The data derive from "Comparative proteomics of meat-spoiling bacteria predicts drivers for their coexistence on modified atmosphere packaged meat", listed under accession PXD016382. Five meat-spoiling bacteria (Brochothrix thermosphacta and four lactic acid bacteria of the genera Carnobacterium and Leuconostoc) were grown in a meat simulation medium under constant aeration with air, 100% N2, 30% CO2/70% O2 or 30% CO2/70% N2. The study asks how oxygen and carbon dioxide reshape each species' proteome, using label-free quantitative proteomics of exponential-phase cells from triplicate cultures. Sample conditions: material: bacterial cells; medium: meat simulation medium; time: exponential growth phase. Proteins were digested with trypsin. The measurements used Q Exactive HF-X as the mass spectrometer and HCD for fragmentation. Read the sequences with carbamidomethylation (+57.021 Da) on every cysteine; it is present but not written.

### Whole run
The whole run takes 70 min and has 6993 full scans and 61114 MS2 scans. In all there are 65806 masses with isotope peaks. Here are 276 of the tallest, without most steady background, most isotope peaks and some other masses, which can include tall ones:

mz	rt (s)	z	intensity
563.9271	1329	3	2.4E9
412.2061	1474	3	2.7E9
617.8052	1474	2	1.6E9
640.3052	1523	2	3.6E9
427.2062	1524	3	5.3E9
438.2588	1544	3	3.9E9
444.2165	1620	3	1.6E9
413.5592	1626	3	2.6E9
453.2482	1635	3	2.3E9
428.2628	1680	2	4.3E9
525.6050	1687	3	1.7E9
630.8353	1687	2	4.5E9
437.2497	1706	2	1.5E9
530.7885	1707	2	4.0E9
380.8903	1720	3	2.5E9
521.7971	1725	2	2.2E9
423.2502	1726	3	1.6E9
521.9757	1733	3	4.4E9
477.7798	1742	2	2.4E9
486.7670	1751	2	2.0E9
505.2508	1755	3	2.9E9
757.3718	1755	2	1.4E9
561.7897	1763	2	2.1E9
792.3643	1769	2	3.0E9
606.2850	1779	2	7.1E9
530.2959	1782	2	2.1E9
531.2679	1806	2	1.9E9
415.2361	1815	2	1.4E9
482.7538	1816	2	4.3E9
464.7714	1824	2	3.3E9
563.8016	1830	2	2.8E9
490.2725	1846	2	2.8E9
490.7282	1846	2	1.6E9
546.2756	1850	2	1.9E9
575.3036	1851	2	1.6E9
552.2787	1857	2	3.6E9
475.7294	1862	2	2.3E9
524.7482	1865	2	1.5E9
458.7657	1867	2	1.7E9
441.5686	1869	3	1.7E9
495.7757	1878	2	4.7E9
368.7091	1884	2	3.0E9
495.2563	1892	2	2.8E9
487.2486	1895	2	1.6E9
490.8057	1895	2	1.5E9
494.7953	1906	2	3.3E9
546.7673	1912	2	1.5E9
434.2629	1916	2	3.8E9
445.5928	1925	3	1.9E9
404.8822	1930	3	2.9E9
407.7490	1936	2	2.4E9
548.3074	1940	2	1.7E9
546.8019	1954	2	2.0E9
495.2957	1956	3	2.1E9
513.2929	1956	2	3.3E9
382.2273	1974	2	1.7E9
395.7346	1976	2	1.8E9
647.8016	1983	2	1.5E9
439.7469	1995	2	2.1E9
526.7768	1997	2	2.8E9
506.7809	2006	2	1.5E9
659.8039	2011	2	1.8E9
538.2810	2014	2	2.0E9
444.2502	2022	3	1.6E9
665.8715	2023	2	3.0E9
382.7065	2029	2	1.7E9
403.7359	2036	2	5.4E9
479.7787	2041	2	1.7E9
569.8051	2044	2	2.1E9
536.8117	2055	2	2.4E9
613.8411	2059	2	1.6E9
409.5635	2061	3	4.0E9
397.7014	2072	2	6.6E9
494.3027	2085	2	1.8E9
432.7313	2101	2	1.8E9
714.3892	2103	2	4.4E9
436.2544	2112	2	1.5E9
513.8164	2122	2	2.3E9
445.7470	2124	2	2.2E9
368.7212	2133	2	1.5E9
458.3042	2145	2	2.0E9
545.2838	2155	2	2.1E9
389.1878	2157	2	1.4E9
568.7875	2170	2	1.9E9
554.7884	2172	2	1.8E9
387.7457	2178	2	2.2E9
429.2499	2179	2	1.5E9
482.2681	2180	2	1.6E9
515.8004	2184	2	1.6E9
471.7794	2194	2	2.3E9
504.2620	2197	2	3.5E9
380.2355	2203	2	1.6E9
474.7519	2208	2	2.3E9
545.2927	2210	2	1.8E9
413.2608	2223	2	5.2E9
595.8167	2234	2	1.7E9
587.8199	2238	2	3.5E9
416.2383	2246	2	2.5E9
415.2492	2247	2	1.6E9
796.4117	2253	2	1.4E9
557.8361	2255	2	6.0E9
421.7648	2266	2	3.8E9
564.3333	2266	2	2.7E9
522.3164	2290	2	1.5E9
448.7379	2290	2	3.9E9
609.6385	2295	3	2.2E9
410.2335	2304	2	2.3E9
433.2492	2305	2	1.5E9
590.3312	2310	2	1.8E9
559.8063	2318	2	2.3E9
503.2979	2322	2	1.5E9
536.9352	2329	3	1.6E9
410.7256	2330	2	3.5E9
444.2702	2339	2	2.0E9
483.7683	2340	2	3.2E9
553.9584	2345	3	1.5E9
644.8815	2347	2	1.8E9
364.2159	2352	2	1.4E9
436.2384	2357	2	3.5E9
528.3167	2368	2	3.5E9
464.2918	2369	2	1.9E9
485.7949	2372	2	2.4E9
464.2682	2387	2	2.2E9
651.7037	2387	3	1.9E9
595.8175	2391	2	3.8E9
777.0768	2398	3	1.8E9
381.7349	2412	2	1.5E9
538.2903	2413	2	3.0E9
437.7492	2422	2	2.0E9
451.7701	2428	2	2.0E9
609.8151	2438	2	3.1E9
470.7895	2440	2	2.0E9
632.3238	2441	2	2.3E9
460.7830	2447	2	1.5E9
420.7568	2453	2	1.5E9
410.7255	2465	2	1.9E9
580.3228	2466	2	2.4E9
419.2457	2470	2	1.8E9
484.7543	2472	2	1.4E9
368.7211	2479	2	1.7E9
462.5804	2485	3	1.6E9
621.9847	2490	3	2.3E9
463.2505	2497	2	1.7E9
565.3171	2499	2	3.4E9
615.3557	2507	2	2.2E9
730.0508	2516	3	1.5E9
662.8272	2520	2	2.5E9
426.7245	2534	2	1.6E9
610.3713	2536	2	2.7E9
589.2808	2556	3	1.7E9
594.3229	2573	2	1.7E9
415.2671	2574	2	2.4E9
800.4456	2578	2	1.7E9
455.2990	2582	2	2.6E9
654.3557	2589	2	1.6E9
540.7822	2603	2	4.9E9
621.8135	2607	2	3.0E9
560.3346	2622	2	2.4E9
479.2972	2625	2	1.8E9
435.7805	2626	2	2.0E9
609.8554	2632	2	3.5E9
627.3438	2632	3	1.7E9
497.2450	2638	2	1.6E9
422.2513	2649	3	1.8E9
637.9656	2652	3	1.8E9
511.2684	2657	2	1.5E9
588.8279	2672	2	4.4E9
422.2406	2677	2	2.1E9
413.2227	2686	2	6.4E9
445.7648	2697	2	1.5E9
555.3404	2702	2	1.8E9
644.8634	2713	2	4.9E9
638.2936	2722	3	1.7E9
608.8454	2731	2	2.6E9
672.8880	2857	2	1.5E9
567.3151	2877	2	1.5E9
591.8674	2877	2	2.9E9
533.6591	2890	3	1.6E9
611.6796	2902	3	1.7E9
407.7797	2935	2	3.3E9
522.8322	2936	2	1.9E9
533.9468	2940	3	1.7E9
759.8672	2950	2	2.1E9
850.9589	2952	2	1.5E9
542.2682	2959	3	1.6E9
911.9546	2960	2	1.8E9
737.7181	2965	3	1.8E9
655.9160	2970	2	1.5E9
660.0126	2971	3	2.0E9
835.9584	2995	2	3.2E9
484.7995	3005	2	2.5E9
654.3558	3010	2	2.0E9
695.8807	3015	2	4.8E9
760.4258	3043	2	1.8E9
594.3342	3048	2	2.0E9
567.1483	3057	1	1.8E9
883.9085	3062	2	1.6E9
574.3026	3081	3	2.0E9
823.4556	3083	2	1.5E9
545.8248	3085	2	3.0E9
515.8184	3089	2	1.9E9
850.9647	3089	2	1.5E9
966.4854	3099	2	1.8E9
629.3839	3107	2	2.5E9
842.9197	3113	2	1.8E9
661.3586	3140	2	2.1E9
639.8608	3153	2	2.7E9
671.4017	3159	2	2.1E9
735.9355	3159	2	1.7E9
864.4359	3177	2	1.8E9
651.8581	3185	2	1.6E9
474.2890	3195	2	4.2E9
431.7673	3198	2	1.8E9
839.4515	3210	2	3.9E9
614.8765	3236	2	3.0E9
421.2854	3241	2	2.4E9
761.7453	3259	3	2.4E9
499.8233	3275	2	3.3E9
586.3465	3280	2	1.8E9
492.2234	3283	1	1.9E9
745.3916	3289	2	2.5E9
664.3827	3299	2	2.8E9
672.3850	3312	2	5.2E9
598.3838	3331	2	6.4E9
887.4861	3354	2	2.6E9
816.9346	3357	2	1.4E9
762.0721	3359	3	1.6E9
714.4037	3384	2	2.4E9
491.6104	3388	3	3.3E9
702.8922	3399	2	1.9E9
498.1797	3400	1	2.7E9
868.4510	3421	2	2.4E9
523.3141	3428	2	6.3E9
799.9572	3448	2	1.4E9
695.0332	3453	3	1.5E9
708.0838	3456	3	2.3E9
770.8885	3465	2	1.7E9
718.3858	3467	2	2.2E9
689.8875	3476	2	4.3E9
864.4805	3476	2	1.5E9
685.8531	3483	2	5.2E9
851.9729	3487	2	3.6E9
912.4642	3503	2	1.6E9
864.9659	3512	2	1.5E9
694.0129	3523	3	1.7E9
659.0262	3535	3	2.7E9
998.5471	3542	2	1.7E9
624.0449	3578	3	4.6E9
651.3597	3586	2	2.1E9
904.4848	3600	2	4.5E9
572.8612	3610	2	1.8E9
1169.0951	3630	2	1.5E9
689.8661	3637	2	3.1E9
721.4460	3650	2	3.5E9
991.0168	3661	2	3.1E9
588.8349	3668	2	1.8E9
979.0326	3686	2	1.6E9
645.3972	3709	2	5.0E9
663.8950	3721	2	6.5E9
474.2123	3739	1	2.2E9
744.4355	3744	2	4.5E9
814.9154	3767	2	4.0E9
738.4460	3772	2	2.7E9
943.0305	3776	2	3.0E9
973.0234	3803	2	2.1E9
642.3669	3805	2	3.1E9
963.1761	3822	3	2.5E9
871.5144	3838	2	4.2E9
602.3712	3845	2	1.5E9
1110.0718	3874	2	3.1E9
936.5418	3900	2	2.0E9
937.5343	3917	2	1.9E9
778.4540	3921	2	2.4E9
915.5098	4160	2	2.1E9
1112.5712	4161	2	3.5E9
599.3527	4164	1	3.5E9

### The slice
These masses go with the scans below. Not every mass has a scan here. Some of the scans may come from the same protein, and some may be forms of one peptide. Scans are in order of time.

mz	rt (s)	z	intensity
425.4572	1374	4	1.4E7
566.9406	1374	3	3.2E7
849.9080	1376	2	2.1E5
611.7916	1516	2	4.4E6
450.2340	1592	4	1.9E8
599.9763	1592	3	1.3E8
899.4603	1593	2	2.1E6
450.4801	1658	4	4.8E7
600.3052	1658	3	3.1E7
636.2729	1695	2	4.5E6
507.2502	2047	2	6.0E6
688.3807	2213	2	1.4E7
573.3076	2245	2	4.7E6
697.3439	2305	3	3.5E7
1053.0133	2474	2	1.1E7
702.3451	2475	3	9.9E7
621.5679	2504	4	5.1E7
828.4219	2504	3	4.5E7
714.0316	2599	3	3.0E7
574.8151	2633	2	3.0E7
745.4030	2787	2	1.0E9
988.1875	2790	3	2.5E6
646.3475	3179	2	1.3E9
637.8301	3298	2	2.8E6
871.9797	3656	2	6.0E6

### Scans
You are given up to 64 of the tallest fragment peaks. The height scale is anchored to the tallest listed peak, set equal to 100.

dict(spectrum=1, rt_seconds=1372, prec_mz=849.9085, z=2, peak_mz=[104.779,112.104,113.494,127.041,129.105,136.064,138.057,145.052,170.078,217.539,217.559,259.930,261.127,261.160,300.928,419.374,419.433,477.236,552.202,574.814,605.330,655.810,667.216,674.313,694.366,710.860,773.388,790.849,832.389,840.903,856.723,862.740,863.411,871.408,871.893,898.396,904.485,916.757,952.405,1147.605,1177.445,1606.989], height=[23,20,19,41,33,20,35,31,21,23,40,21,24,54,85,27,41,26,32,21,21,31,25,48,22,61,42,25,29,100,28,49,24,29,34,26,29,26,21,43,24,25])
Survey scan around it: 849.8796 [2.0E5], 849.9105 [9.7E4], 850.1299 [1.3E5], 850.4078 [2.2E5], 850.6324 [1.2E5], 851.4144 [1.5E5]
Peptide candidates:
1. YDGTN[Deamidated]DKGELKSENK: 90%
2. YDGTN[Deamidated]DKGEIKSENK: 10%
These differ only by I and L, which have the same mass.
From: FMN-binding protein (MX635_08755, A0AAW8RBX1)
Fragment annotation, assuming the first: y1-H2O 129.105; y2 261.160; y4 477.236; b5 552.202; y5 605.330; y13^2 710.860; p-H2O^2 840.903; y8 904.485; y10 1147.605

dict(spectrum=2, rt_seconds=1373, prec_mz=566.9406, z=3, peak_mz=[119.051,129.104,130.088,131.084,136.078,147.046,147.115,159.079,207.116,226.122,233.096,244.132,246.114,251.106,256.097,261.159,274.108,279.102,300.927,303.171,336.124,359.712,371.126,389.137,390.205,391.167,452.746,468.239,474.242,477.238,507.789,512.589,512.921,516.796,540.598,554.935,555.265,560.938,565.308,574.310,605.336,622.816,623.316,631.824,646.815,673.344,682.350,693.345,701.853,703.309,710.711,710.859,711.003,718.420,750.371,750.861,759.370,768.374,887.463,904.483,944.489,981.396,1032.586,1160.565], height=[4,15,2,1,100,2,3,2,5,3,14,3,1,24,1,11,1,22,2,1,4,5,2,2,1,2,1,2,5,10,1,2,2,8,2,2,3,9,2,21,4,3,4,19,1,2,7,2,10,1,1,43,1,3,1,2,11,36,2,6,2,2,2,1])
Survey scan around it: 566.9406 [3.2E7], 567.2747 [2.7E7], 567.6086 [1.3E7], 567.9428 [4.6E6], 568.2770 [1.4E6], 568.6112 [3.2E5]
The same neutral mass as scan 1, in a different charge state and at about the same time. Shared peaks include that scan's y2, y4, y5, y8 and y13^2.
Peptide candidates:
1. YDGTN[Deamidated]DKGELKSENK: 90%
2. YDGTN[Deamidated]DKGEIKSENK: 10%
These differ only by I and L, which have the same mass.
From: FMN-binding protein (MX635_08755, A0AAW8RBX1)
Fragment annotation, assuming the first: y1-H2O 129.104; y1-NH3 130.088; y2^2 131.084; Y immonium 136.078; y1 147.115; int. GT 159.079; y2-NH3 244.132; a2 251.106; int. DGT-H2O 256.097; y2 261.159; int. DGT 274.108; b2 279.102; y5^2 303.171; b3 336.124; y6^2 359.712; int. DGTN[Deamidated] 389.137; y3 390.205; y8^2 452.746; y13^3 474.242; y4 477.238; y9-H2O^2 507.789; y14^3 512.589; y14^3+i 512.921; y9^2 516.796; p-H2O^3 560.938; y10-H2O^2 565.308; y10^2 574.310; y5 605.336; y11-H2O^2 622.816; y11-NH3^2 623.316; y11^2 631.824; y12-H2O^2 673.344; y12^2 682.350; y13-H2O^2 701.853; y13^2 710.859; y6 718.420; y14-H2O^2 759.370; y14^2 768.374; y8-NH3 887.463; y8 904.483; b9 981.396; y9 1032.586

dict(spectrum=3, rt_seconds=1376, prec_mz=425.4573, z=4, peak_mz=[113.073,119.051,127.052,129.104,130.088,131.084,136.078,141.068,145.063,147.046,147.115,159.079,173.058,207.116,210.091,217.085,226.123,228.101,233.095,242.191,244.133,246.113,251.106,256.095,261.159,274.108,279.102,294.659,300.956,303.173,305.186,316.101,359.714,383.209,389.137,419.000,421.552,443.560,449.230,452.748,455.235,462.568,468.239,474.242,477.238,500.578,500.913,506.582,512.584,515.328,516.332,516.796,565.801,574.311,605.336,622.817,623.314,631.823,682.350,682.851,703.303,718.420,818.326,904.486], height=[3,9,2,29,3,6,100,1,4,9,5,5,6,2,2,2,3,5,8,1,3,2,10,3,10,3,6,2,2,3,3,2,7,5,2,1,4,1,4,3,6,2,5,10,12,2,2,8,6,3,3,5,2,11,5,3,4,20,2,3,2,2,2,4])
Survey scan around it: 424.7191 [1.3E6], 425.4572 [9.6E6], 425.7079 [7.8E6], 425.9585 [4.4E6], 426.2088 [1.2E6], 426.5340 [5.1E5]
Same neutral mass as scan 2, in a different charge state and at about the same time. The peaks in common include that scan's y8, y8^2, y9^2, y10^2, y11^2, y12^2, y13^3 and y14^3.
Peptide candidates:
1. YDGTN[Deamidated]DKGELKSENK: 90%
2. YDGTN[Deamidated]DKGEIKSENK: 10%
These differ only by I and L, which have the same mass.
From: FMN-binding protein (MX635_08755, A0AAW8RBX1)
Fragment annotation, assuming the first: y1-H2O 129.104; y1-NH3 130.088; y2^2 131.084; Y immonium 136.078; int. GT-H2O 141.068; int. DG-CO 145.063; y1 147.115; int. GT 159.079; int. DG 173.058; int. TN[Deamidated] 217.085; int. LK 242.191; y2-NH3 244.133; a2 251.106; int. DGT-H2O 256.095; y2 261.159; int. DGT 274.108; b2 279.102; y5-NH3^2 294.659; y5^2 303.173; y6^2 359.714; y10^3 383.209; int. DGTN[Deamidated] 389.137; y11^3 421.552; y8^2 452.748; y12^3 455.235; y13^3 474.242; y4 477.238; y14^3 512.584; y9^2 516.796; y10-NH3^2 565.801; y10^2 574.311; y5 605.336; y11-H2O^2 622.817; y11-NH3^2 623.314; y11^2 631.823; y12^2 682.350; y12^2+i 682.851; y6 718.420; y8 904.486

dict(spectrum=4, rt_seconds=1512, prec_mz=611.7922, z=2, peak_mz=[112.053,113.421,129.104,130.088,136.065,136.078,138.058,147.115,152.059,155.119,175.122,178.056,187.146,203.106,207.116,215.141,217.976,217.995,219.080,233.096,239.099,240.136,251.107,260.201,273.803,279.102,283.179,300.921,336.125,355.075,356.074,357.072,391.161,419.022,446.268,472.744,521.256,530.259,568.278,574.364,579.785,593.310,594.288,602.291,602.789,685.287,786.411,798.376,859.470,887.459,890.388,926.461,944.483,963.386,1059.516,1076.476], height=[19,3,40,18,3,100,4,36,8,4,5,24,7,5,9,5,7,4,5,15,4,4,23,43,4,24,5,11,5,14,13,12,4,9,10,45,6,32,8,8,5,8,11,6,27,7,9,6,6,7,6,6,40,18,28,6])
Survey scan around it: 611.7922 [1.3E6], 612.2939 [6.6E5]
Compared with scan 2, the neutral mass is about 476.23 Da lighter. Recurring here: scan 2's b2, b3 and y1. Moved by the same mass, divided by the ion's charge: that scan's y13^2 to 472.744 (y9^2 here), y14^2 to 530.259 (y10^2 here).
Peptide candidates:
1. YDGTN[Ammonia-loss]DKGELK: 65%
2. YDGTN[Ammonia-loss]DKGEIK: 5%
These differ only by I and L, which have the same mass.
From: FMN-binding protein (MX635_08755, A0AAW8RBX1), if the peptide is right
Fragment annotation, assuming the first: y1-H2O 129.104; y1-NH3 130.088; Y immonium 136.078; y1 147.115; a2 251.107; y2 260.201; b2 279.102; b3 336.125; y4 446.268; y9^2 472.744; y10-H2O^2 521.256; y10^2 530.259; y5 574.364; p-H2O^2 602.789; y7 786.411; y8 887.459; y9 944.483; b9 963.386; y10 1059.516; b10 1076.476

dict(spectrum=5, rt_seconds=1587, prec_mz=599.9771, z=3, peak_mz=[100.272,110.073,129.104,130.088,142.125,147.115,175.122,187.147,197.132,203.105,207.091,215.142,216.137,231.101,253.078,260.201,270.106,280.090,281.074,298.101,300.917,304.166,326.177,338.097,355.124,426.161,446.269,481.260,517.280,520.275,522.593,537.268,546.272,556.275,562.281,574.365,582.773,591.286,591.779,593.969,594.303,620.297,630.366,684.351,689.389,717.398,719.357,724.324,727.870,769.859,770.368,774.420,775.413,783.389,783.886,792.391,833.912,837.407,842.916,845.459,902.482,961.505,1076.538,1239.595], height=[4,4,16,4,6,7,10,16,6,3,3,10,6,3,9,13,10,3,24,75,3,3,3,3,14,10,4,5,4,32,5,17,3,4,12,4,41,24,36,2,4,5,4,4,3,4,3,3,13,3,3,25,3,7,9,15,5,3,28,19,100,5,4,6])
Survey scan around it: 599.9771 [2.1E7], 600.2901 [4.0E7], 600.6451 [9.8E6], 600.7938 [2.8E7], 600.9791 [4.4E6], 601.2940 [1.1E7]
Peptide candidates:
1. ITESKYDGTNDKGELK: 99%
From: FMN-binding protein (MX635_08755, A0AAW8RBX1)
Fragment annotation: y1-H2O 129.104; y1-NH3 130.088; y1 147.115; a2 187.147; b2-H2O 197.132; b2 215.142; y2 260.201; b3-H2O 326.177; y4 446.269; y9^2 481.260; b10-H2O^2 546.272; y15^3 562.281; y5 574.365; p-H2O^3 593.969; p-NH3^3 594.303; y11^2 620.297; y12^2 684.351; y6 689.389; y13-NH3^2 719.357; y13^2 727.870; b14^2 769.859; b14^2+i 770.368; y14-H2O^2 783.389; y14-NH3^2 783.886; y14^2 792.391; y15-H2O^2 833.912; b7 837.407; y15^2 842.916; y9 961.505; y10 1076.538; y11 1239.595
Probable second peptide in the scan: CHGAGSINVER, 2+, precursor 600.29. Ions: y1 175.122; b2 298.101; y2 304.166; b3 355.124; b4 426.161; y4 517.280; y5 630.366; y6 717.398; y7 774.420; y8 845.459; y9 902.482

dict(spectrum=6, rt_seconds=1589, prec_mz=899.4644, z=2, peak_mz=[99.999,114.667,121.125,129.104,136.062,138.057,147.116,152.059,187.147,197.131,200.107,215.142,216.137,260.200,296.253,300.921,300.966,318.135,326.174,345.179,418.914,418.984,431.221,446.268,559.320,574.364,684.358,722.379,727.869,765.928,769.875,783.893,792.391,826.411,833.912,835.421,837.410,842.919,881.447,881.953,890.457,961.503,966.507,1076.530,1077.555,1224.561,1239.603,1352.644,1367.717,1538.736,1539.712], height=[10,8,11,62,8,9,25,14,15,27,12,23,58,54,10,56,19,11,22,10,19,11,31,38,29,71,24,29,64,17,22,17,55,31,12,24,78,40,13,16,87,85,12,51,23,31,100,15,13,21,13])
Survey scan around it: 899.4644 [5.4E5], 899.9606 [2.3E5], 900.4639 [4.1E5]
The same neutral mass as scan 5, at another charge and at about the same time. Shared peaks include that scan's y5, y9, y10, y11, y12^2, y13^2, y14^2 and y15^2.
Peptide candidates:
1. ITESKYDGTNDKGELK: 99%
From: FMN-binding protein (MX635_08755, A0AAW8RBX1)
Fragment annotation: y1-H2O 129.104; y1 147.116; a2 187.147; b2-H2O 197.131; b2 215.142; int. SK 216.137; y2 260.200; int. TES 318.135; b3-H2O 326.174; int. ESK 345.179; b4 431.221; y4 446.268; b5 559.320; y5 574.364; y12^2 684.358; b6 722.379; y13^2 727.869; b14^2 769.875; y14-NH3^2 783.893; y14^2 792.391; b15^2 826.411; y15-H2O^2 833.912; b7 837.410; y15^2 842.919; p-H2O^2 890.457; y9 961.503; y10 1076.530; b11 1224.561; y11 1239.603; b12 1352.644; y12 1367.717; b14 1538.736

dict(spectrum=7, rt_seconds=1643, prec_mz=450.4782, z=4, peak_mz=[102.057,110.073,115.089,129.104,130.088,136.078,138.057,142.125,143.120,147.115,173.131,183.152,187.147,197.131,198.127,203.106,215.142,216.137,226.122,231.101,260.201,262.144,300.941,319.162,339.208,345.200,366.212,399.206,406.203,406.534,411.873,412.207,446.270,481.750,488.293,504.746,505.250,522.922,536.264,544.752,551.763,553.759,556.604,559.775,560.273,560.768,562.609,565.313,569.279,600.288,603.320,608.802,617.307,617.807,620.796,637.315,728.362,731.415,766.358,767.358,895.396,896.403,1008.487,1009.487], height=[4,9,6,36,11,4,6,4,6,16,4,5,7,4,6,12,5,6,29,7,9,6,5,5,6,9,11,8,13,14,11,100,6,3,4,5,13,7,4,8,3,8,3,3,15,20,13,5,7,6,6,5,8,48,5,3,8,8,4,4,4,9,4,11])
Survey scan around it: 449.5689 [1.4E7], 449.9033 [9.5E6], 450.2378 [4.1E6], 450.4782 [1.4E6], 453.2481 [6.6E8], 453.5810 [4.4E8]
Against scan 6, the neutral mass is about 0.97 Da heavier. Recurring here: that scan's b2, y1, y2 and y4. Shifted by that mass, divided by the ion's charge: scan 6's y13^2 to 728.362.
Peptide candidates:
1. ITESKYDGTN[Deamidated]DKGELK: 95%
From: FMN-binding protein (MX635_08755, A0AAW8RBX1)
Fragment annotation: E immonium 102.057; y1-H2O 129.104; y1-NH3 130.088; Y immonium 136.078; y1 147.115; a2 187.147; b2-H2O 197.131; b2 215.142; y2 260.201; y6^2 345.200; y4 446.270; y9^2 481.750; y15^3 562.609; y11^2 620.796; y13^2 728.362

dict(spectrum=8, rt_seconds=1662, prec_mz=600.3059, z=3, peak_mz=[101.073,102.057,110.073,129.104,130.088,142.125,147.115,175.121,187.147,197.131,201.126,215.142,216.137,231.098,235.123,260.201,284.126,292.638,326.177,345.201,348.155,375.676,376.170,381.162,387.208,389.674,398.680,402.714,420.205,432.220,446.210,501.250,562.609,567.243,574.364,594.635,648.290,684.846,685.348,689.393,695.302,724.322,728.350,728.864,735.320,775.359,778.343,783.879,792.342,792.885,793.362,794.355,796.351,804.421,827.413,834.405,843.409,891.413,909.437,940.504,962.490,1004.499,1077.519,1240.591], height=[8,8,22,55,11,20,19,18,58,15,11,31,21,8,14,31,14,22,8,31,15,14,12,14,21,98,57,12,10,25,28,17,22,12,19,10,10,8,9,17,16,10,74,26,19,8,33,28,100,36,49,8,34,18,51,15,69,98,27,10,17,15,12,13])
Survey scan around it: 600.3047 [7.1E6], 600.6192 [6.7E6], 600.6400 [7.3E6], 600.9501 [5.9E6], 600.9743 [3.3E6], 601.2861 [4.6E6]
Same neutral mass as scan 7, at another charge and at about the same time. Recurring here: scan 7's b2, y1, y2, y6^2 and y15^3.
Peptide candidates:
1. ITESKYDGTN[Deamidated]DKGELK: 99%
From: FMN-binding protein (MX635_08755, A0AAW8RBX1)
Fragment annotation: E immonium 102.057; y1-H2O 129.104; y1-NH3 130.088; y1 147.115; a2 187.147; b2-H2O 197.131; b2 215.142; y2 260.201; b3-H2O 326.177; y6^2 345.201; y7^2 402.714; y15^3 562.609; y5 574.364; y12^2 684.846; y12^2+i 685.348; y6 689.393; y14-H2O^2 783.879; y14^2 792.885; y7 804.421; y15-H2O^2 834.405; y15^2 843.409; y9 962.490; y10 1077.519; y11 1240.591

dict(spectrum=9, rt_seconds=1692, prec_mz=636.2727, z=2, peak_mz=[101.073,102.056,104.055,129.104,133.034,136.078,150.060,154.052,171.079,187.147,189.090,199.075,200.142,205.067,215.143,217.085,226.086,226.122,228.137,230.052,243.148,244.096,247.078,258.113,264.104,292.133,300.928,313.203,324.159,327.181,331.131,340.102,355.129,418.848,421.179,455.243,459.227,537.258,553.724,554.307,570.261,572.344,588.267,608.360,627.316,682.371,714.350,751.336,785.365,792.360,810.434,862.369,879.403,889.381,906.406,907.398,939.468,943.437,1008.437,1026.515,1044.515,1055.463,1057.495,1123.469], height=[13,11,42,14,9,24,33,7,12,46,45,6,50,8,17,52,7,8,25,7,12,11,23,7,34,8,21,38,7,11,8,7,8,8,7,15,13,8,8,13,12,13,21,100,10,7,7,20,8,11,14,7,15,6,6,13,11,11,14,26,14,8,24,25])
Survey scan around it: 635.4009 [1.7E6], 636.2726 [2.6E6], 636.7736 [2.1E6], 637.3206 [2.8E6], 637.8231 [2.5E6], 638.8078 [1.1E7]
Peptide candidates:
1. SENKEYQENM: 99%
From: FMN-binding protein (MX635_08755, A0AAW8RBX1)
Fragment annotation: Q immonium 101.073; E immonium 102.056; M immonium 104.055; Y immonium 136.078; y1 150.060; a2 189.090; b2-H2O 199.075; b2 217.085; y2-NH3 247.078; y2 264.104; b3 331.131; int. EYQ 421.179; b4 459.227; b5-H2O 570.261; b5 588.267; b6 751.336; b7-NH3 862.369; b7 879.403; b8 1008.437; y8 1055.463

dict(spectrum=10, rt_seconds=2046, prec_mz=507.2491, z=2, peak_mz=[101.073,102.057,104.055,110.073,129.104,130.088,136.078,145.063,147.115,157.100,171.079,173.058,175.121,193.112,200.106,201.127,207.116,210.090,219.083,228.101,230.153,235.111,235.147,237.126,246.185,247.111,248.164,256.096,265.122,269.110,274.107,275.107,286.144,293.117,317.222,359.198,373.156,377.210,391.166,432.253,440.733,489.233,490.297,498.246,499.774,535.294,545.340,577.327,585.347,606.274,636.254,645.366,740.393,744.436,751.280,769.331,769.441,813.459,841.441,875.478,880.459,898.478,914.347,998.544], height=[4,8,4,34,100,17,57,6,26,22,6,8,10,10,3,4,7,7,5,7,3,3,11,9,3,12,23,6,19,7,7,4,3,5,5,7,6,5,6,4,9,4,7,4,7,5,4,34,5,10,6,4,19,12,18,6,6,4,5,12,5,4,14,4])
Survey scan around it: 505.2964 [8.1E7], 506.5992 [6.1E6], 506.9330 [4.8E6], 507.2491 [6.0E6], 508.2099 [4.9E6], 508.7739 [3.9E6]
Peptide candidates:
1. DGTYSLETK: 99%
From: FMN-binding protein (MX635_08755, A0AAW8RBX1)
Fragment annotation: E immonium 102.057; y1-H2O 129.104; y1-NH3 130.088; Y immonium 136.078; a2 145.063; y1 147.115; b2 173.058; y2-H2O 230.153; y2 248.164; b3-H2O 256.096; b3 274.107; y3-H2O 359.198; y3 377.210; y8-H2O^2 440.733; y4 490.297; p-H2O^2 498.246; y5 577.327; y6 740.393; y7 841.441; y8-H2O 880.459

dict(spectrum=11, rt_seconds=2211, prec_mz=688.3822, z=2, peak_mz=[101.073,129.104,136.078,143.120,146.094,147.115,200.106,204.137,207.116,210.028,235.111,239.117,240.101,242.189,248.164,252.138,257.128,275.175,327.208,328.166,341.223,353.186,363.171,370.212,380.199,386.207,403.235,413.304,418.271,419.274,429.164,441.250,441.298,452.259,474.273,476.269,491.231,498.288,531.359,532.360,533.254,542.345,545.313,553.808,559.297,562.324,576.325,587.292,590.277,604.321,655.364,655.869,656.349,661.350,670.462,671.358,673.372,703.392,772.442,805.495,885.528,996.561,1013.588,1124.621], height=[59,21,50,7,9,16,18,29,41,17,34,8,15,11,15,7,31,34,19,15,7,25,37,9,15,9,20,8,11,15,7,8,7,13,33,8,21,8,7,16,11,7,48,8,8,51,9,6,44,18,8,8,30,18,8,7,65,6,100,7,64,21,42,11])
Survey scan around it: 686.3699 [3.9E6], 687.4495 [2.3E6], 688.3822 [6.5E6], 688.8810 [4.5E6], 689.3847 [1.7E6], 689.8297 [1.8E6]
Peptide candidates:
1. YAQQLVQAAQAGK: 99%
From: FMN-binding protein (MX635_08755, A0AAW8RBX1)
Fragment annotation: Q immonium 101.073; y1-H2O 129.104; Y immonium 136.078; y1 147.115; int. AQ 200.106; y2 204.137; a2 207.116; b2 235.111; int. QQ 257.128; y3 275.175; int. AQQ 328.166; int. QLV 341.223; b3 363.171; int. QQL 370.212; y4-NH3 386.207; y4 403.235; int. AQQL 441.250; y5 474.273; b4 491.231; y6 545.313; a5 576.325; b5-NH3 587.292; b5 604.321; y7-NH3 656.349; y7 673.372; b6 703.392; y8 772.442; y9 885.528; y10-NH3 996.561; y10 1013.588; y11-NH3 1124.621

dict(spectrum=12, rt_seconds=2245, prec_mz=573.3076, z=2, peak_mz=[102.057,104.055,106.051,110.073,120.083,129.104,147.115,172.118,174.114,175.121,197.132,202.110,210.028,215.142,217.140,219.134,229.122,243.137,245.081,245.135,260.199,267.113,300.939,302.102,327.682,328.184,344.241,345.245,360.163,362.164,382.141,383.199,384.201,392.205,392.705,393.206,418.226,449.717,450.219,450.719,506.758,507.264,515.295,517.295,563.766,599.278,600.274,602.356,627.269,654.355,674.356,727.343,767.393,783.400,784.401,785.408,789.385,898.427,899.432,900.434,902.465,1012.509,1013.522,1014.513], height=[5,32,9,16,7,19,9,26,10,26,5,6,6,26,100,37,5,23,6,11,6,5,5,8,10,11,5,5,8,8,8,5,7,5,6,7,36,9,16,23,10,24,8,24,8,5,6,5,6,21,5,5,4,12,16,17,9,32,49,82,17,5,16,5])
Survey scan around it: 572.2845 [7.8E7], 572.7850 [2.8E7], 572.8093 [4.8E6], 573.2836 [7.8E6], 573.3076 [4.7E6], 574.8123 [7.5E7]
Peptide candidates:
1. IEIDNNADLK selected as M+1: 85%
From: FMN-binding protein (MX635_08755, A0AAW8RBX1)
Fragment annotation: E immonium 102.057; y1-H2O 129.104; y1 147.115; a2 215.142; b2 243.137; y2 260.199; y6 674.356; y7 789.385; y8 902.465

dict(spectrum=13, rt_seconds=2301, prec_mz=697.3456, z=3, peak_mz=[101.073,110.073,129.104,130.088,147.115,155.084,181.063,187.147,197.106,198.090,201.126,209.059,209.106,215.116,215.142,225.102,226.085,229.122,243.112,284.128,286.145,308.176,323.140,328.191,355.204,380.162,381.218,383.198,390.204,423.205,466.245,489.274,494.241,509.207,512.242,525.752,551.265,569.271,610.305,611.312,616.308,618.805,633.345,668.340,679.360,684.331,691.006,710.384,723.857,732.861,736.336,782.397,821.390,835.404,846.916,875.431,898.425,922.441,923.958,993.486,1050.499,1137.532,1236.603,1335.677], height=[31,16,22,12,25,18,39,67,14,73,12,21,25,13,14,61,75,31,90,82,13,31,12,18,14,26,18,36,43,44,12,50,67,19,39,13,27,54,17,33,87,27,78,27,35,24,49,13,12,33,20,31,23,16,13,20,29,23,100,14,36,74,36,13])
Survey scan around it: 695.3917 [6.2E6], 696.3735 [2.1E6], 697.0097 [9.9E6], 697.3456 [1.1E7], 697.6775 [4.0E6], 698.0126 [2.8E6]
Peptide candidates:
1. QNPGEVEVVSGATHSSESFK selected as M+1: 99%
From: FMN-binding protein (MX635_08755, A0AAW8RBX1)
Fragment annotation: a1 101.073; H immonium 110.073; y1-H2O 129.104; y1-NH3 130.088; y1 147.115; int. PG 155.084; int. EV-CO 201.126; a2 215.116; b2-H2O 225.102; b2-NH3 226.085; int. EV 229.122; b2 243.112; int. PGE 284.128; int. GEV 286.145; b3-NH3 323.140; int. VEV 328.191; b4-NH3 380.162; y3 381.218; int. PGEV 383.198; b5-NH3 509.207; int. PGEVE 512.242; y10^2 525.752; y11^2 569.271; int. PGEVEV 611.312; y18^3 616.308; y12^2 618.805; y13^2 668.340; y6 684.331; p-H2O^3 691.006; y14-H2O^2 723.857; y14^2 732.861; b7-H2O 736.336; y15^2 782.397; y7 821.390; b8-H2O 835.404; y16^2 846.916; y17^2 875.431; b18^2 898.425; y8 922.441; y18^2 923.958; y9 993.486; y10 1050.499; y11 1137.532; y12 1236.603; y13 1335.677

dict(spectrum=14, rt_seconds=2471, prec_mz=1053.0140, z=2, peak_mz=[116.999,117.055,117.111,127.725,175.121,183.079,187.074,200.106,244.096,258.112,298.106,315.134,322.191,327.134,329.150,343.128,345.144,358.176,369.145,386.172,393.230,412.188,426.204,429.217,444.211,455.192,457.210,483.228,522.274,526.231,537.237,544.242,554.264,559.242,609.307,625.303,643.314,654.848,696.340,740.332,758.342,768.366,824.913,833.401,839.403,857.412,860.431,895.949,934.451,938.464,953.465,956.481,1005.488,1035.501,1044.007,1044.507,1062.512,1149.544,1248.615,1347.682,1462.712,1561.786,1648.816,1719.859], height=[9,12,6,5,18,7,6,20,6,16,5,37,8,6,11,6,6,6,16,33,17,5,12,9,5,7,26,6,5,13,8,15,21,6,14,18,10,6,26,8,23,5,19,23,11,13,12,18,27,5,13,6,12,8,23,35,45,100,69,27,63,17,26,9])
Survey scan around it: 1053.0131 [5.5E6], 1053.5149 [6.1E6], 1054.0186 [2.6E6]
Peptide candidates:
1. AQDAASVDVVSGATHSSEAFR: 99%
From: FMN-binding protein (MX635_08755, A0AAW8RBX1)
Fragment annotation: y1 175.121; b2-NH3 183.079; int. DA 187.074; b2 200.106; int. QD 244.096; int. DAA 258.112; b3-NH3 298.106; b3 315.134; y2 322.191; int. DAAS 345.144; a4 358.176; b4-NH3 369.145; b4 386.172; y3 393.230; a5 429.217; b5 457.210; y4 522.274; b6-H2O 526.231; b6 544.242; y5 609.307; b7-H2O 625.303; b7 643.314; y6 696.340; b8-H2O 740.332; b8 758.342; y16^2 824.913; y7 833.401; b9-H2O 839.403; b9 857.412; y17^2 860.431; y18^2 895.949; y8 934.451; b10-H2O 938.464; y19^2 953.465; b10 956.481; y9 1005.488; p-H2O^2 1044.007; p-NH3^2 1044.507; y10 1062.512; y11 1149.544; y12 1248.615; y13 1347.682; y14 1462.712; y15 1561.786; y16 1648.816; y17 1719.859

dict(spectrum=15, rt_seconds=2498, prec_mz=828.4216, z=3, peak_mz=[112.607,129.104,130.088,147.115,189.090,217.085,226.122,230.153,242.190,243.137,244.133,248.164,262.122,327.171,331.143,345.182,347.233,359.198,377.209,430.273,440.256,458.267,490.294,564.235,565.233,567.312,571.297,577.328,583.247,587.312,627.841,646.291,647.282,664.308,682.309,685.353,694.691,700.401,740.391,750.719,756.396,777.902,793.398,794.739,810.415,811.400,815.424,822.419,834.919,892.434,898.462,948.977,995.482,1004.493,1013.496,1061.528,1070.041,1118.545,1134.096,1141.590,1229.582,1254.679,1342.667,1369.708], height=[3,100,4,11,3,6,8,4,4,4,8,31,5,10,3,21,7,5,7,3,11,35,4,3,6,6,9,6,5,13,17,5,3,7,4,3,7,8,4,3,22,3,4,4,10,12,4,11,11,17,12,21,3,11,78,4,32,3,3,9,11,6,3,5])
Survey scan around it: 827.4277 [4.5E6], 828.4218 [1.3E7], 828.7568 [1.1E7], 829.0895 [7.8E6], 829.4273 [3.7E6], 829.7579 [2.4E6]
Against scan 10, this peptide measures about 1469.76 Da heavier. Shared peaks include that scan's y1, y2, y3, y4, y5 and y6.
Peptide candidates:
1. TDKIEIDNNADLKDGTYSLETK: 99%
From: FMN-binding protein (MX635_08755, A0AAW8RBX1)
Fragment annotation: y1-H2O 129.104; y1-NH3 130.088; y1 147.115; a2 189.090; b2 217.085; y2-H2O 230.153; int. KI 242.190; int. IE 243.137; int. DK 244.133; y2 248.164; b3-H2O 327.171; b3 345.182; y3-H2O 359.198; y3 377.209; a4 430.273; b4-H2O 440.256; b4 458.267; y4 490.294; y10^2 571.297; y5 577.328; b5 587.312; y11^2 627.841; y12^2 685.353; b6 700.401; y6 740.391; y20^3 756.396; y14^2 777.902; b14^2 793.398; y21^3 794.739; b7 815.424; p-H2O^3 822.419; y15^2 834.919; y16^2 892.434; y8 898.462; y17^2 948.977; y9-H2O 995.482; y18-H2O^2 1004.493; y9 1013.496; y19-NH3^2 1061.528; y19^2 1070.041; b20^2 1118.545; y20^2 1134.096; y10 1141.590; b11 1229.582; y11 1254.679; b12 1342.667; y12 1369.708

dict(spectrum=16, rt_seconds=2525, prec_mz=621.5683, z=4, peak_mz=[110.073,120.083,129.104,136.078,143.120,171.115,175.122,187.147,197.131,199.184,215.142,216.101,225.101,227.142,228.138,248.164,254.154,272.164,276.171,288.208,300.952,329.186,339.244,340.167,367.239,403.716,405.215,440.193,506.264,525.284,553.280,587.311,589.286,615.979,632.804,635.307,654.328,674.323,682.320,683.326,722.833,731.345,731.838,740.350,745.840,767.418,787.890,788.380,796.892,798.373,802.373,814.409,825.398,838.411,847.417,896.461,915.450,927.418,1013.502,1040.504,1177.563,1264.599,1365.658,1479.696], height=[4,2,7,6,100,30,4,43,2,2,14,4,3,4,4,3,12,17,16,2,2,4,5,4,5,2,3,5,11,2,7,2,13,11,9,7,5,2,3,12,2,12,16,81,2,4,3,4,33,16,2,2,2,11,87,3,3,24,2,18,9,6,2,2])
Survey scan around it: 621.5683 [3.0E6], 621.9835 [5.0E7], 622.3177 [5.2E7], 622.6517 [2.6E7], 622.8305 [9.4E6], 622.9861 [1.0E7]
Peptide candidates:
1. TDKIEIDNNADLKDGTYSLETK: 60%
From: FMN-binding protein (MX635_08755, A0AAW8RBX1), if the peptide is right
Fragment annotation: Y immonium 136.078; y2 248.164; b5 587.311; b7-NH3 798.373; y18^2 1013.502

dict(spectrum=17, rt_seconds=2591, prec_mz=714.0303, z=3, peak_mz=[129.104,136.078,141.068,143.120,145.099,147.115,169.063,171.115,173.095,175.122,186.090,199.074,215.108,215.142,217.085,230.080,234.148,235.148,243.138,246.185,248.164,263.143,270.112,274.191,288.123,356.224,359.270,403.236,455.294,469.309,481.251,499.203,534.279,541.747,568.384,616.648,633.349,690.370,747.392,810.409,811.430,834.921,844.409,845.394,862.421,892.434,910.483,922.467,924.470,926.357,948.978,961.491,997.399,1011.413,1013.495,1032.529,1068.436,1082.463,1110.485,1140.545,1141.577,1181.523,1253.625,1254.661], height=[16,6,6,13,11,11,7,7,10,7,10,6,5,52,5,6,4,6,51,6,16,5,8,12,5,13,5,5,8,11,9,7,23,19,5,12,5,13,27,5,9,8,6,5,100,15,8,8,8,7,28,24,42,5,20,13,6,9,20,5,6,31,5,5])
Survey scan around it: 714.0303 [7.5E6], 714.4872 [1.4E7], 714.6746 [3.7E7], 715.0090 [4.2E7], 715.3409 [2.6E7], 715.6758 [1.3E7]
Peptide candidates:
1. IEIDNNADLKDGTYSLETK selected as M+1: 90%
From: FMN-binding protein (MX635_08755, A0AAW8RBX1)
Fragment annotation: y1-H2O 129.104; Y immonium 136.078; y1 147.115; a2 215.142; b2 243.138; y2 248.164; b3 356.224; y15^2 834.921; y16^2 892.434; y17^2 948.978; y9 1013.495

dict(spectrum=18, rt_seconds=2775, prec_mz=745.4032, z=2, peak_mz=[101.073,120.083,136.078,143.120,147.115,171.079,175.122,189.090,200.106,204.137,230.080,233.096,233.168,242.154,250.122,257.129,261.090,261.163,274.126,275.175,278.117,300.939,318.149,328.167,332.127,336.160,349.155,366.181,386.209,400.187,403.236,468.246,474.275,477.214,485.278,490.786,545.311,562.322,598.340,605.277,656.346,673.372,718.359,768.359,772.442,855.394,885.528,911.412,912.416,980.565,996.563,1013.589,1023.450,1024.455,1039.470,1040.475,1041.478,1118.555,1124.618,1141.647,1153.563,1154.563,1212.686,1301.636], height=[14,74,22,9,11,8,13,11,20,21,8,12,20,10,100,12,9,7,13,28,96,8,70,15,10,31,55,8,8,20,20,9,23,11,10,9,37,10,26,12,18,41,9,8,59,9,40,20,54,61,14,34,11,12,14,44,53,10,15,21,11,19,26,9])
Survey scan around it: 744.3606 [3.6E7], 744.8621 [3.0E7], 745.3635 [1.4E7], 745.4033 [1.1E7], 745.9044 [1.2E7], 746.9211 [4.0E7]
Compared with scan 11, the neutral mass is about 114.04 Da heavier. Recurring here: that scan's y3, y4, y5, y6, y7, y8, y9 and y10. Moved by the same mass: that scan's b2 to 349.155 (b3 here), b3 to 477.214 (b4 here), b4 to 605.277 (b5 here), b5 to 718.359 (b6 here).
Peptide candidates:
1. NYAQQLVQAAQAGK: 99%
From: FMN-binding protein (MX635_08755, A0AAW8RBX1)
Fragment annotation: Q immonium 101.073; Y immonium 136.078; y1 147.115; int. AQ 200.106; y2 204.137; int. QL 242.154; a2 250.122; int. QQ 257.129; b2-NH3 261.090; y3 275.175; b2 278.117; int. AQQ 328.167; b3-NH3 332.127; b3 349.155; y4-NH3 386.209; y4 403.236; y5 474.275; b4 477.214; y6 545.311; b5 605.277; y7-NH3 656.346; y7 673.372; b6 718.359; y8 772.442; y9 885.528; y10-NH3 996.563; y10 1013.589; y11-NH3 1124.618; y11 1141.647; y12 1212.686

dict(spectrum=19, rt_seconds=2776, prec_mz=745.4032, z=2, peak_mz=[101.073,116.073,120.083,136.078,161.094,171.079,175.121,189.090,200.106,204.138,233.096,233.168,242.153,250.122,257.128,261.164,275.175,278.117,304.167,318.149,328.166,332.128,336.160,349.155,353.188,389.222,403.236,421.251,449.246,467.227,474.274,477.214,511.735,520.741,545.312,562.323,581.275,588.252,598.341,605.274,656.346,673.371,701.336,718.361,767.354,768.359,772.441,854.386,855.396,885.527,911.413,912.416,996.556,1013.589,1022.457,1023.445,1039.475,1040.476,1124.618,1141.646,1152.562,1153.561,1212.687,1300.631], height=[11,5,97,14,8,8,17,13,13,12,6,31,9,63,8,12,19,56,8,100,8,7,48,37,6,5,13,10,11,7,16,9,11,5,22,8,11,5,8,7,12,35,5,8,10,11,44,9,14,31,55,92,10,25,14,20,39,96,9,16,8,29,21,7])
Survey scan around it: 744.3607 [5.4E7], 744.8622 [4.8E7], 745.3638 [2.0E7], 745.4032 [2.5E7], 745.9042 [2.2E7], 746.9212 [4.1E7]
The same precursor as scan 18 and at about the same time. Recurring here: that scan's y5, y6, y7, y8, y9, y10, y11 and y12.
Peptide candidates:
1. NYAQQLVQAAQAGK: 99%
From: FMN-binding protein (MX635_08755, A0AAW8RBX1)
Fragment annotation: Q immonium 101.073; Y immonium 136.078; y2 204.138; a2 250.122; int. QAG 257.128; y3 275.175; b2 278.117; int. AQQ 328.166; b3-NH3 332.128; b3 349.155; y4 403.236; y5 474.274; b4 477.214; y6 545.312; b5-NH3 588.252; b5 605.274; y7-NH3 656.346; y7 673.371; b6-NH3 701.336; b6 718.361; y8 772.441; y9 885.527; y10-NH3 996.556; y10 1013.589; y11-NH3 1124.618; y11 1141.646; y12 1212.687
Probable second peptide in the scan: STFIQGSWNYER, 2+, precursor 744.36. Ions: y1 175.121; b2 189.090; y2 304.167; b3 336.160; b4 449.246; y4 581.275; y5 767.354; y6 854.386; y7 911.413; y8 1039.475; y9 1152.562

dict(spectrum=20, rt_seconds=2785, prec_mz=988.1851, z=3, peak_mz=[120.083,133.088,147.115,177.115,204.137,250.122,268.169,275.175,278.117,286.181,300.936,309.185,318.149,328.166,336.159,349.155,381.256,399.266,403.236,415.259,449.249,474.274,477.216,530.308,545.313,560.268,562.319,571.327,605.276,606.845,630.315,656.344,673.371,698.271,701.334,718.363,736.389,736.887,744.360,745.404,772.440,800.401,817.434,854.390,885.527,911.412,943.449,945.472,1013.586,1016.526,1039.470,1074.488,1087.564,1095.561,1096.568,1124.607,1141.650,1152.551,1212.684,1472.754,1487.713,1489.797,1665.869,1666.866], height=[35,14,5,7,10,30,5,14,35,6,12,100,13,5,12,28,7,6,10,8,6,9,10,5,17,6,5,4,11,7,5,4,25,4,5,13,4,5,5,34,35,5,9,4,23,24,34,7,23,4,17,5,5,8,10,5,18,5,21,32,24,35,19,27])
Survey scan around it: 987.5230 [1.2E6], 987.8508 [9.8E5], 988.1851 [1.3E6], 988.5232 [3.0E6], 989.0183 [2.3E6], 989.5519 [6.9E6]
Peptide candidates:
1. NYAQQLVQAAQAGKTDKIEIDN[Deamidated]NADLK selected as M+2: 30%
2. NYAQQLVQAAQ[Deamidated]AGKTDKIEIDNNADLK selected as M+2: 25%
3. NYAQQLVQAAQAGKTDKIEIDNN[Deamidated]ADLK selected as M+2: 25%
4. NYAQQLVQAAQAGKTDKIEIDNNADLK selected as M+3: 10%
The 1 Da shift has two readings: isotope or deamidation.
From: FMN-binding protein (MX635_08755, A0AAW8RBX1)
Fragment annotation, assuming the first: y1 147.115; a2 250.122; b2 278.117; b3 349.155; b4 477.216; b5 605.276; b6-NH3 701.334; b6 718.363; b14^2 736.389; b14^2+i 736.887; b7-NH3 800.401; b7 817.434; b9 1016.526; b10 1087.564; y13-NH3 1472.754

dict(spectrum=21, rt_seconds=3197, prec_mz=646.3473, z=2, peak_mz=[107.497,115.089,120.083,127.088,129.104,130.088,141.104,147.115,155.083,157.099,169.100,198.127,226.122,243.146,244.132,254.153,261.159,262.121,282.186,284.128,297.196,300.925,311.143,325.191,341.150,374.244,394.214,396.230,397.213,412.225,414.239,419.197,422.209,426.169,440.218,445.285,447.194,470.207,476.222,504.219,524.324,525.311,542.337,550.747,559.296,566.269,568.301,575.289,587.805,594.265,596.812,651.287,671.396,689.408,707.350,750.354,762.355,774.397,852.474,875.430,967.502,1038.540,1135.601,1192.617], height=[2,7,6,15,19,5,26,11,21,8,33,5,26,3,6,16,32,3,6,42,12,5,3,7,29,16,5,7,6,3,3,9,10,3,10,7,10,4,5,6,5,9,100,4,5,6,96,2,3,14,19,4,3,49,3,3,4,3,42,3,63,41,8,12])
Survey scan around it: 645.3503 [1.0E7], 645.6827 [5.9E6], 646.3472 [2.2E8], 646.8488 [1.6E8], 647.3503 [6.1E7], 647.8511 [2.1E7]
Peptide candidates:
1. VGPADYFPALNK: 99%
From: FMN-binding protein (MX635_08755, A0AAW8RBX1)
Fragment annotation: F immonium 120.083; int. GP-CO 127.088; a2 129.104; y1-NH3 130.088; int. PA-CO 141.104; y1 147.115; int. GP 155.083; b2 157.099; int. PA 169.100; int. GPA 226.122; y2-NH3 244.132; b3 254.153; y2 261.159; int. PAL 282.186; int. PAD 284.128; a4 297.196; int. YF 311.143; b4 325.191; int. GPAD 341.150; y3 374.244; int. PALN 396.230; a5 412.225; b5-H2O 422.209; int. DYF 426.169; b5 440.218; y4 445.285; int. PADY 447.194; y5-NH3 525.311; y5 542.337; y10-H2O^2 559.296; y10^2 568.301; y11-H2O^2 587.805; int. PADYF 594.265; y11^2 596.812; y6 689.408; b7 750.354; y7 852.474; y8 967.502; y9 1038.540; y10 1135.601; y11 1192.617

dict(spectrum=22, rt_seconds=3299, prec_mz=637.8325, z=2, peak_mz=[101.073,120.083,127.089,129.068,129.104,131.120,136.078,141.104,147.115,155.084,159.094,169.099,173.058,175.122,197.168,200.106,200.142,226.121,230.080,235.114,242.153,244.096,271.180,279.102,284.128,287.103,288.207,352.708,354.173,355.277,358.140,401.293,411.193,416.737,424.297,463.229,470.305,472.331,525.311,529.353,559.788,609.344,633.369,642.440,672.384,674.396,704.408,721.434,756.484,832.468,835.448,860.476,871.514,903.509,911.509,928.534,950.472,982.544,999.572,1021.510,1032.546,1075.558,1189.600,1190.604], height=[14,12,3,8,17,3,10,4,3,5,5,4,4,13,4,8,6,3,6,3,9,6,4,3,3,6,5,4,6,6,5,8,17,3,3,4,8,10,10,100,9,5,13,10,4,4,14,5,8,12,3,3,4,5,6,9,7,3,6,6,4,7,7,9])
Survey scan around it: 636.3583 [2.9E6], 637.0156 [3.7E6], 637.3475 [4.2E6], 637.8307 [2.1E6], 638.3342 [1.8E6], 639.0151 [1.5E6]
Compared with scan 21, this peptide measures about 17.03 Da lighter. Recurring here: that scan's y1. Moved by the same mass: that scan's y5 to 525.311, y6 to 672.384, y7 to 835.448, y8 to 950.472, y9 to 1021.510.
Peptide candidates:
1. VGPADYFPALN[Ammonia-loss]K: 75%
From: FMN-binding protein (MX635_08755, A0AAW8RBX1), if the peptide is right
Fragment annotation: F immonium 120.083; a2 129.104; Y immonium 136.078; y1 147.115; y2-H2O 226.121; y5 525.311; y10^2 559.788; y6 672.384; y7 835.448; y8 950.472; y9 1021.510

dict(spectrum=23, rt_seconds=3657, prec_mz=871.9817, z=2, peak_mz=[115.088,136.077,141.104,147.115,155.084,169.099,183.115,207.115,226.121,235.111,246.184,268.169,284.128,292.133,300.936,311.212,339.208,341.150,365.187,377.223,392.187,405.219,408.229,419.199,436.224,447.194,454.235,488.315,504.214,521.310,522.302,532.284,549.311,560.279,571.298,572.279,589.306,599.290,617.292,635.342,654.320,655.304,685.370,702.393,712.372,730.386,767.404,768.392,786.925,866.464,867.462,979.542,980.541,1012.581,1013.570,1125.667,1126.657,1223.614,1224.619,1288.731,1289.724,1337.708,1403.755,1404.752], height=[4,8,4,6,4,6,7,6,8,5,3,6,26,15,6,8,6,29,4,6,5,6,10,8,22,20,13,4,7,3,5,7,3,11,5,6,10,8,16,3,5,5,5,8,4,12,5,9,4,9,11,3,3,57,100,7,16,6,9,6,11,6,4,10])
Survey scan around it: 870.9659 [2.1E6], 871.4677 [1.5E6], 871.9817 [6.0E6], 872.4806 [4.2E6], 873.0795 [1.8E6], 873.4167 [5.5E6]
Peptide candidates:
1. IGPADYIPALN[Deamidated]EELVK: 60%
2. IGPADYIPALNEELVK selected as M+1: 30%
The 1 Da shift has two readings: isotope or deamidation.
From: FMN-binding protein (MX635_08755, A0AAW8RBX1)
Fragment annotation, assuming the first: Y immonium 136.077; y1 147.115; int. GPA 226.121; y2 246.184; b3 268.169; int. PAD 284.128; a4 311.212; b4 339.208; int. GPAD 341.150; int. DYI 392.187; b5-H2O 436.224; int. PADY 447.194; b5 454.235; y4 488.315; int. PADYI 560.279; a6 589.306; b6-H2O 599.290; b6 617.292; int. PALN[Deamidated]EE 655.304; a7 702.393; b7-H2O 712.372; b7 730.386; y14^2 786.925; y9 1013.570; y10 1126.657; y11 1289.724; y12 1404.752

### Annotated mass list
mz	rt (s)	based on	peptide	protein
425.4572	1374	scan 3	YDGTN[Deamidated]DKGELKSENK	FMN-binding protein (A0AAW8RBX1)
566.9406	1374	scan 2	YDGTN[Deamidated]DKGELKSENK	FMN-binding protein (A0AAW8RBX1)
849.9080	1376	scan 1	YDGTN[Deamidated]DKGELKSENK	FMN-binding protein (A0AAW8RBX1)
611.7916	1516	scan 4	YDGTN[Ammonia-loss]DKGELK (uncertain)	FMN-binding protein (A0AAW8RBX1), if the peptide is right
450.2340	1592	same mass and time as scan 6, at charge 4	ITESKYDGTNDKGELK	FMN-binding protein (A0AAW8RBX1)
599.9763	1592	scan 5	ITESKYDGTNDKGELK	FMN-binding protein (A0AAW8RBX1)
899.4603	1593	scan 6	ITESKYDGTNDKGELK	FMN-binding protein (A0AAW8RBX1)
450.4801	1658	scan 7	ITESKYDGTN[Deamidated]DKGELK	FMN-binding protein (A0AAW8RBX1)
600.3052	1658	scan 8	ITESKYDGTN[Deamidated]DKGELK	FMN-binding protein (A0AAW8RBX1)
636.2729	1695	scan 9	SENKEYQENM	FMN-binding protein (A0AAW8RBX1)
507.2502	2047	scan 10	DGTYSLETK	FMN-binding protein (A0AAW8RBX1)
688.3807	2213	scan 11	YAQQLVQAAQAGK	FMN-binding protein (A0AAW8RBX1)
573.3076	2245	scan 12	IEIDNNADLK selected as M+1	FMN-binding protein (A0AAW8RBX1)
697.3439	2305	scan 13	QNPGEVEVVSGATHSSESFK selected as M+1	FMN-binding protein (A0AAW8RBX1)
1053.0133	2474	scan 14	AQDAASVDVVSGATHSSEAFR	FMN-binding protein (A0AAW8RBX1)
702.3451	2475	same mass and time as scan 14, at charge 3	AQDAASVDVVSGATHSSEAFR	FMN-binding protein (A0AAW8RBX1)
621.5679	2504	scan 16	TDKIEIDNNADLKDGTYSLETK (uncertain)	FMN-binding protein (A0AAW8RBX1), if the peptide is right
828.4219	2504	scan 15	TDKIEIDNNADLKDGTYSLETK	FMN-binding protein (A0AAW8RBX1)
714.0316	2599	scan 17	IEIDNNADLKDGTYSLETK selected as M+1	FMN-binding protein (A0AAW8RBX1)
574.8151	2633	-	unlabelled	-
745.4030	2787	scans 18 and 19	NYAQQLVQAAQAGK	FMN-binding protein (A0AAW8RBX1)
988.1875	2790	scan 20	NYAQQLVQAAQAGKTDKIEIDN[Deamidated]NADLK selected as M+2 (uncertain)	FMN-binding protein (A0AAW8RBX1)
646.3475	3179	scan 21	VGPADYFPALNK	FMN-binding protein (A0AAW8RBX1)
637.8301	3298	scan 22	VGPADYFPALN[Ammonia-loss]K (uncertain)	FMN-binding protein (A0AAW8RBX1), if the peptide is right
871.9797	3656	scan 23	IGPADYIPALN[Deamidated]EELVK (uncertain)	FMN-binding protein (A0AAW8RBX1)

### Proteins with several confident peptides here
- Scans 1, 2, 3, 5, 6, 7, 8, 9, 10, 11, 12, 13, 14, 15, 17, 18, 19, 20, 21 and 23: 14 peptides of FMN-binding protein (MX635_08755, A0AAW8RBX1). These scans cover residues 124-196, 215-240, 246-257 and 263-282 of its 311 residues. Scans 4, 16 and 22 may belong here too.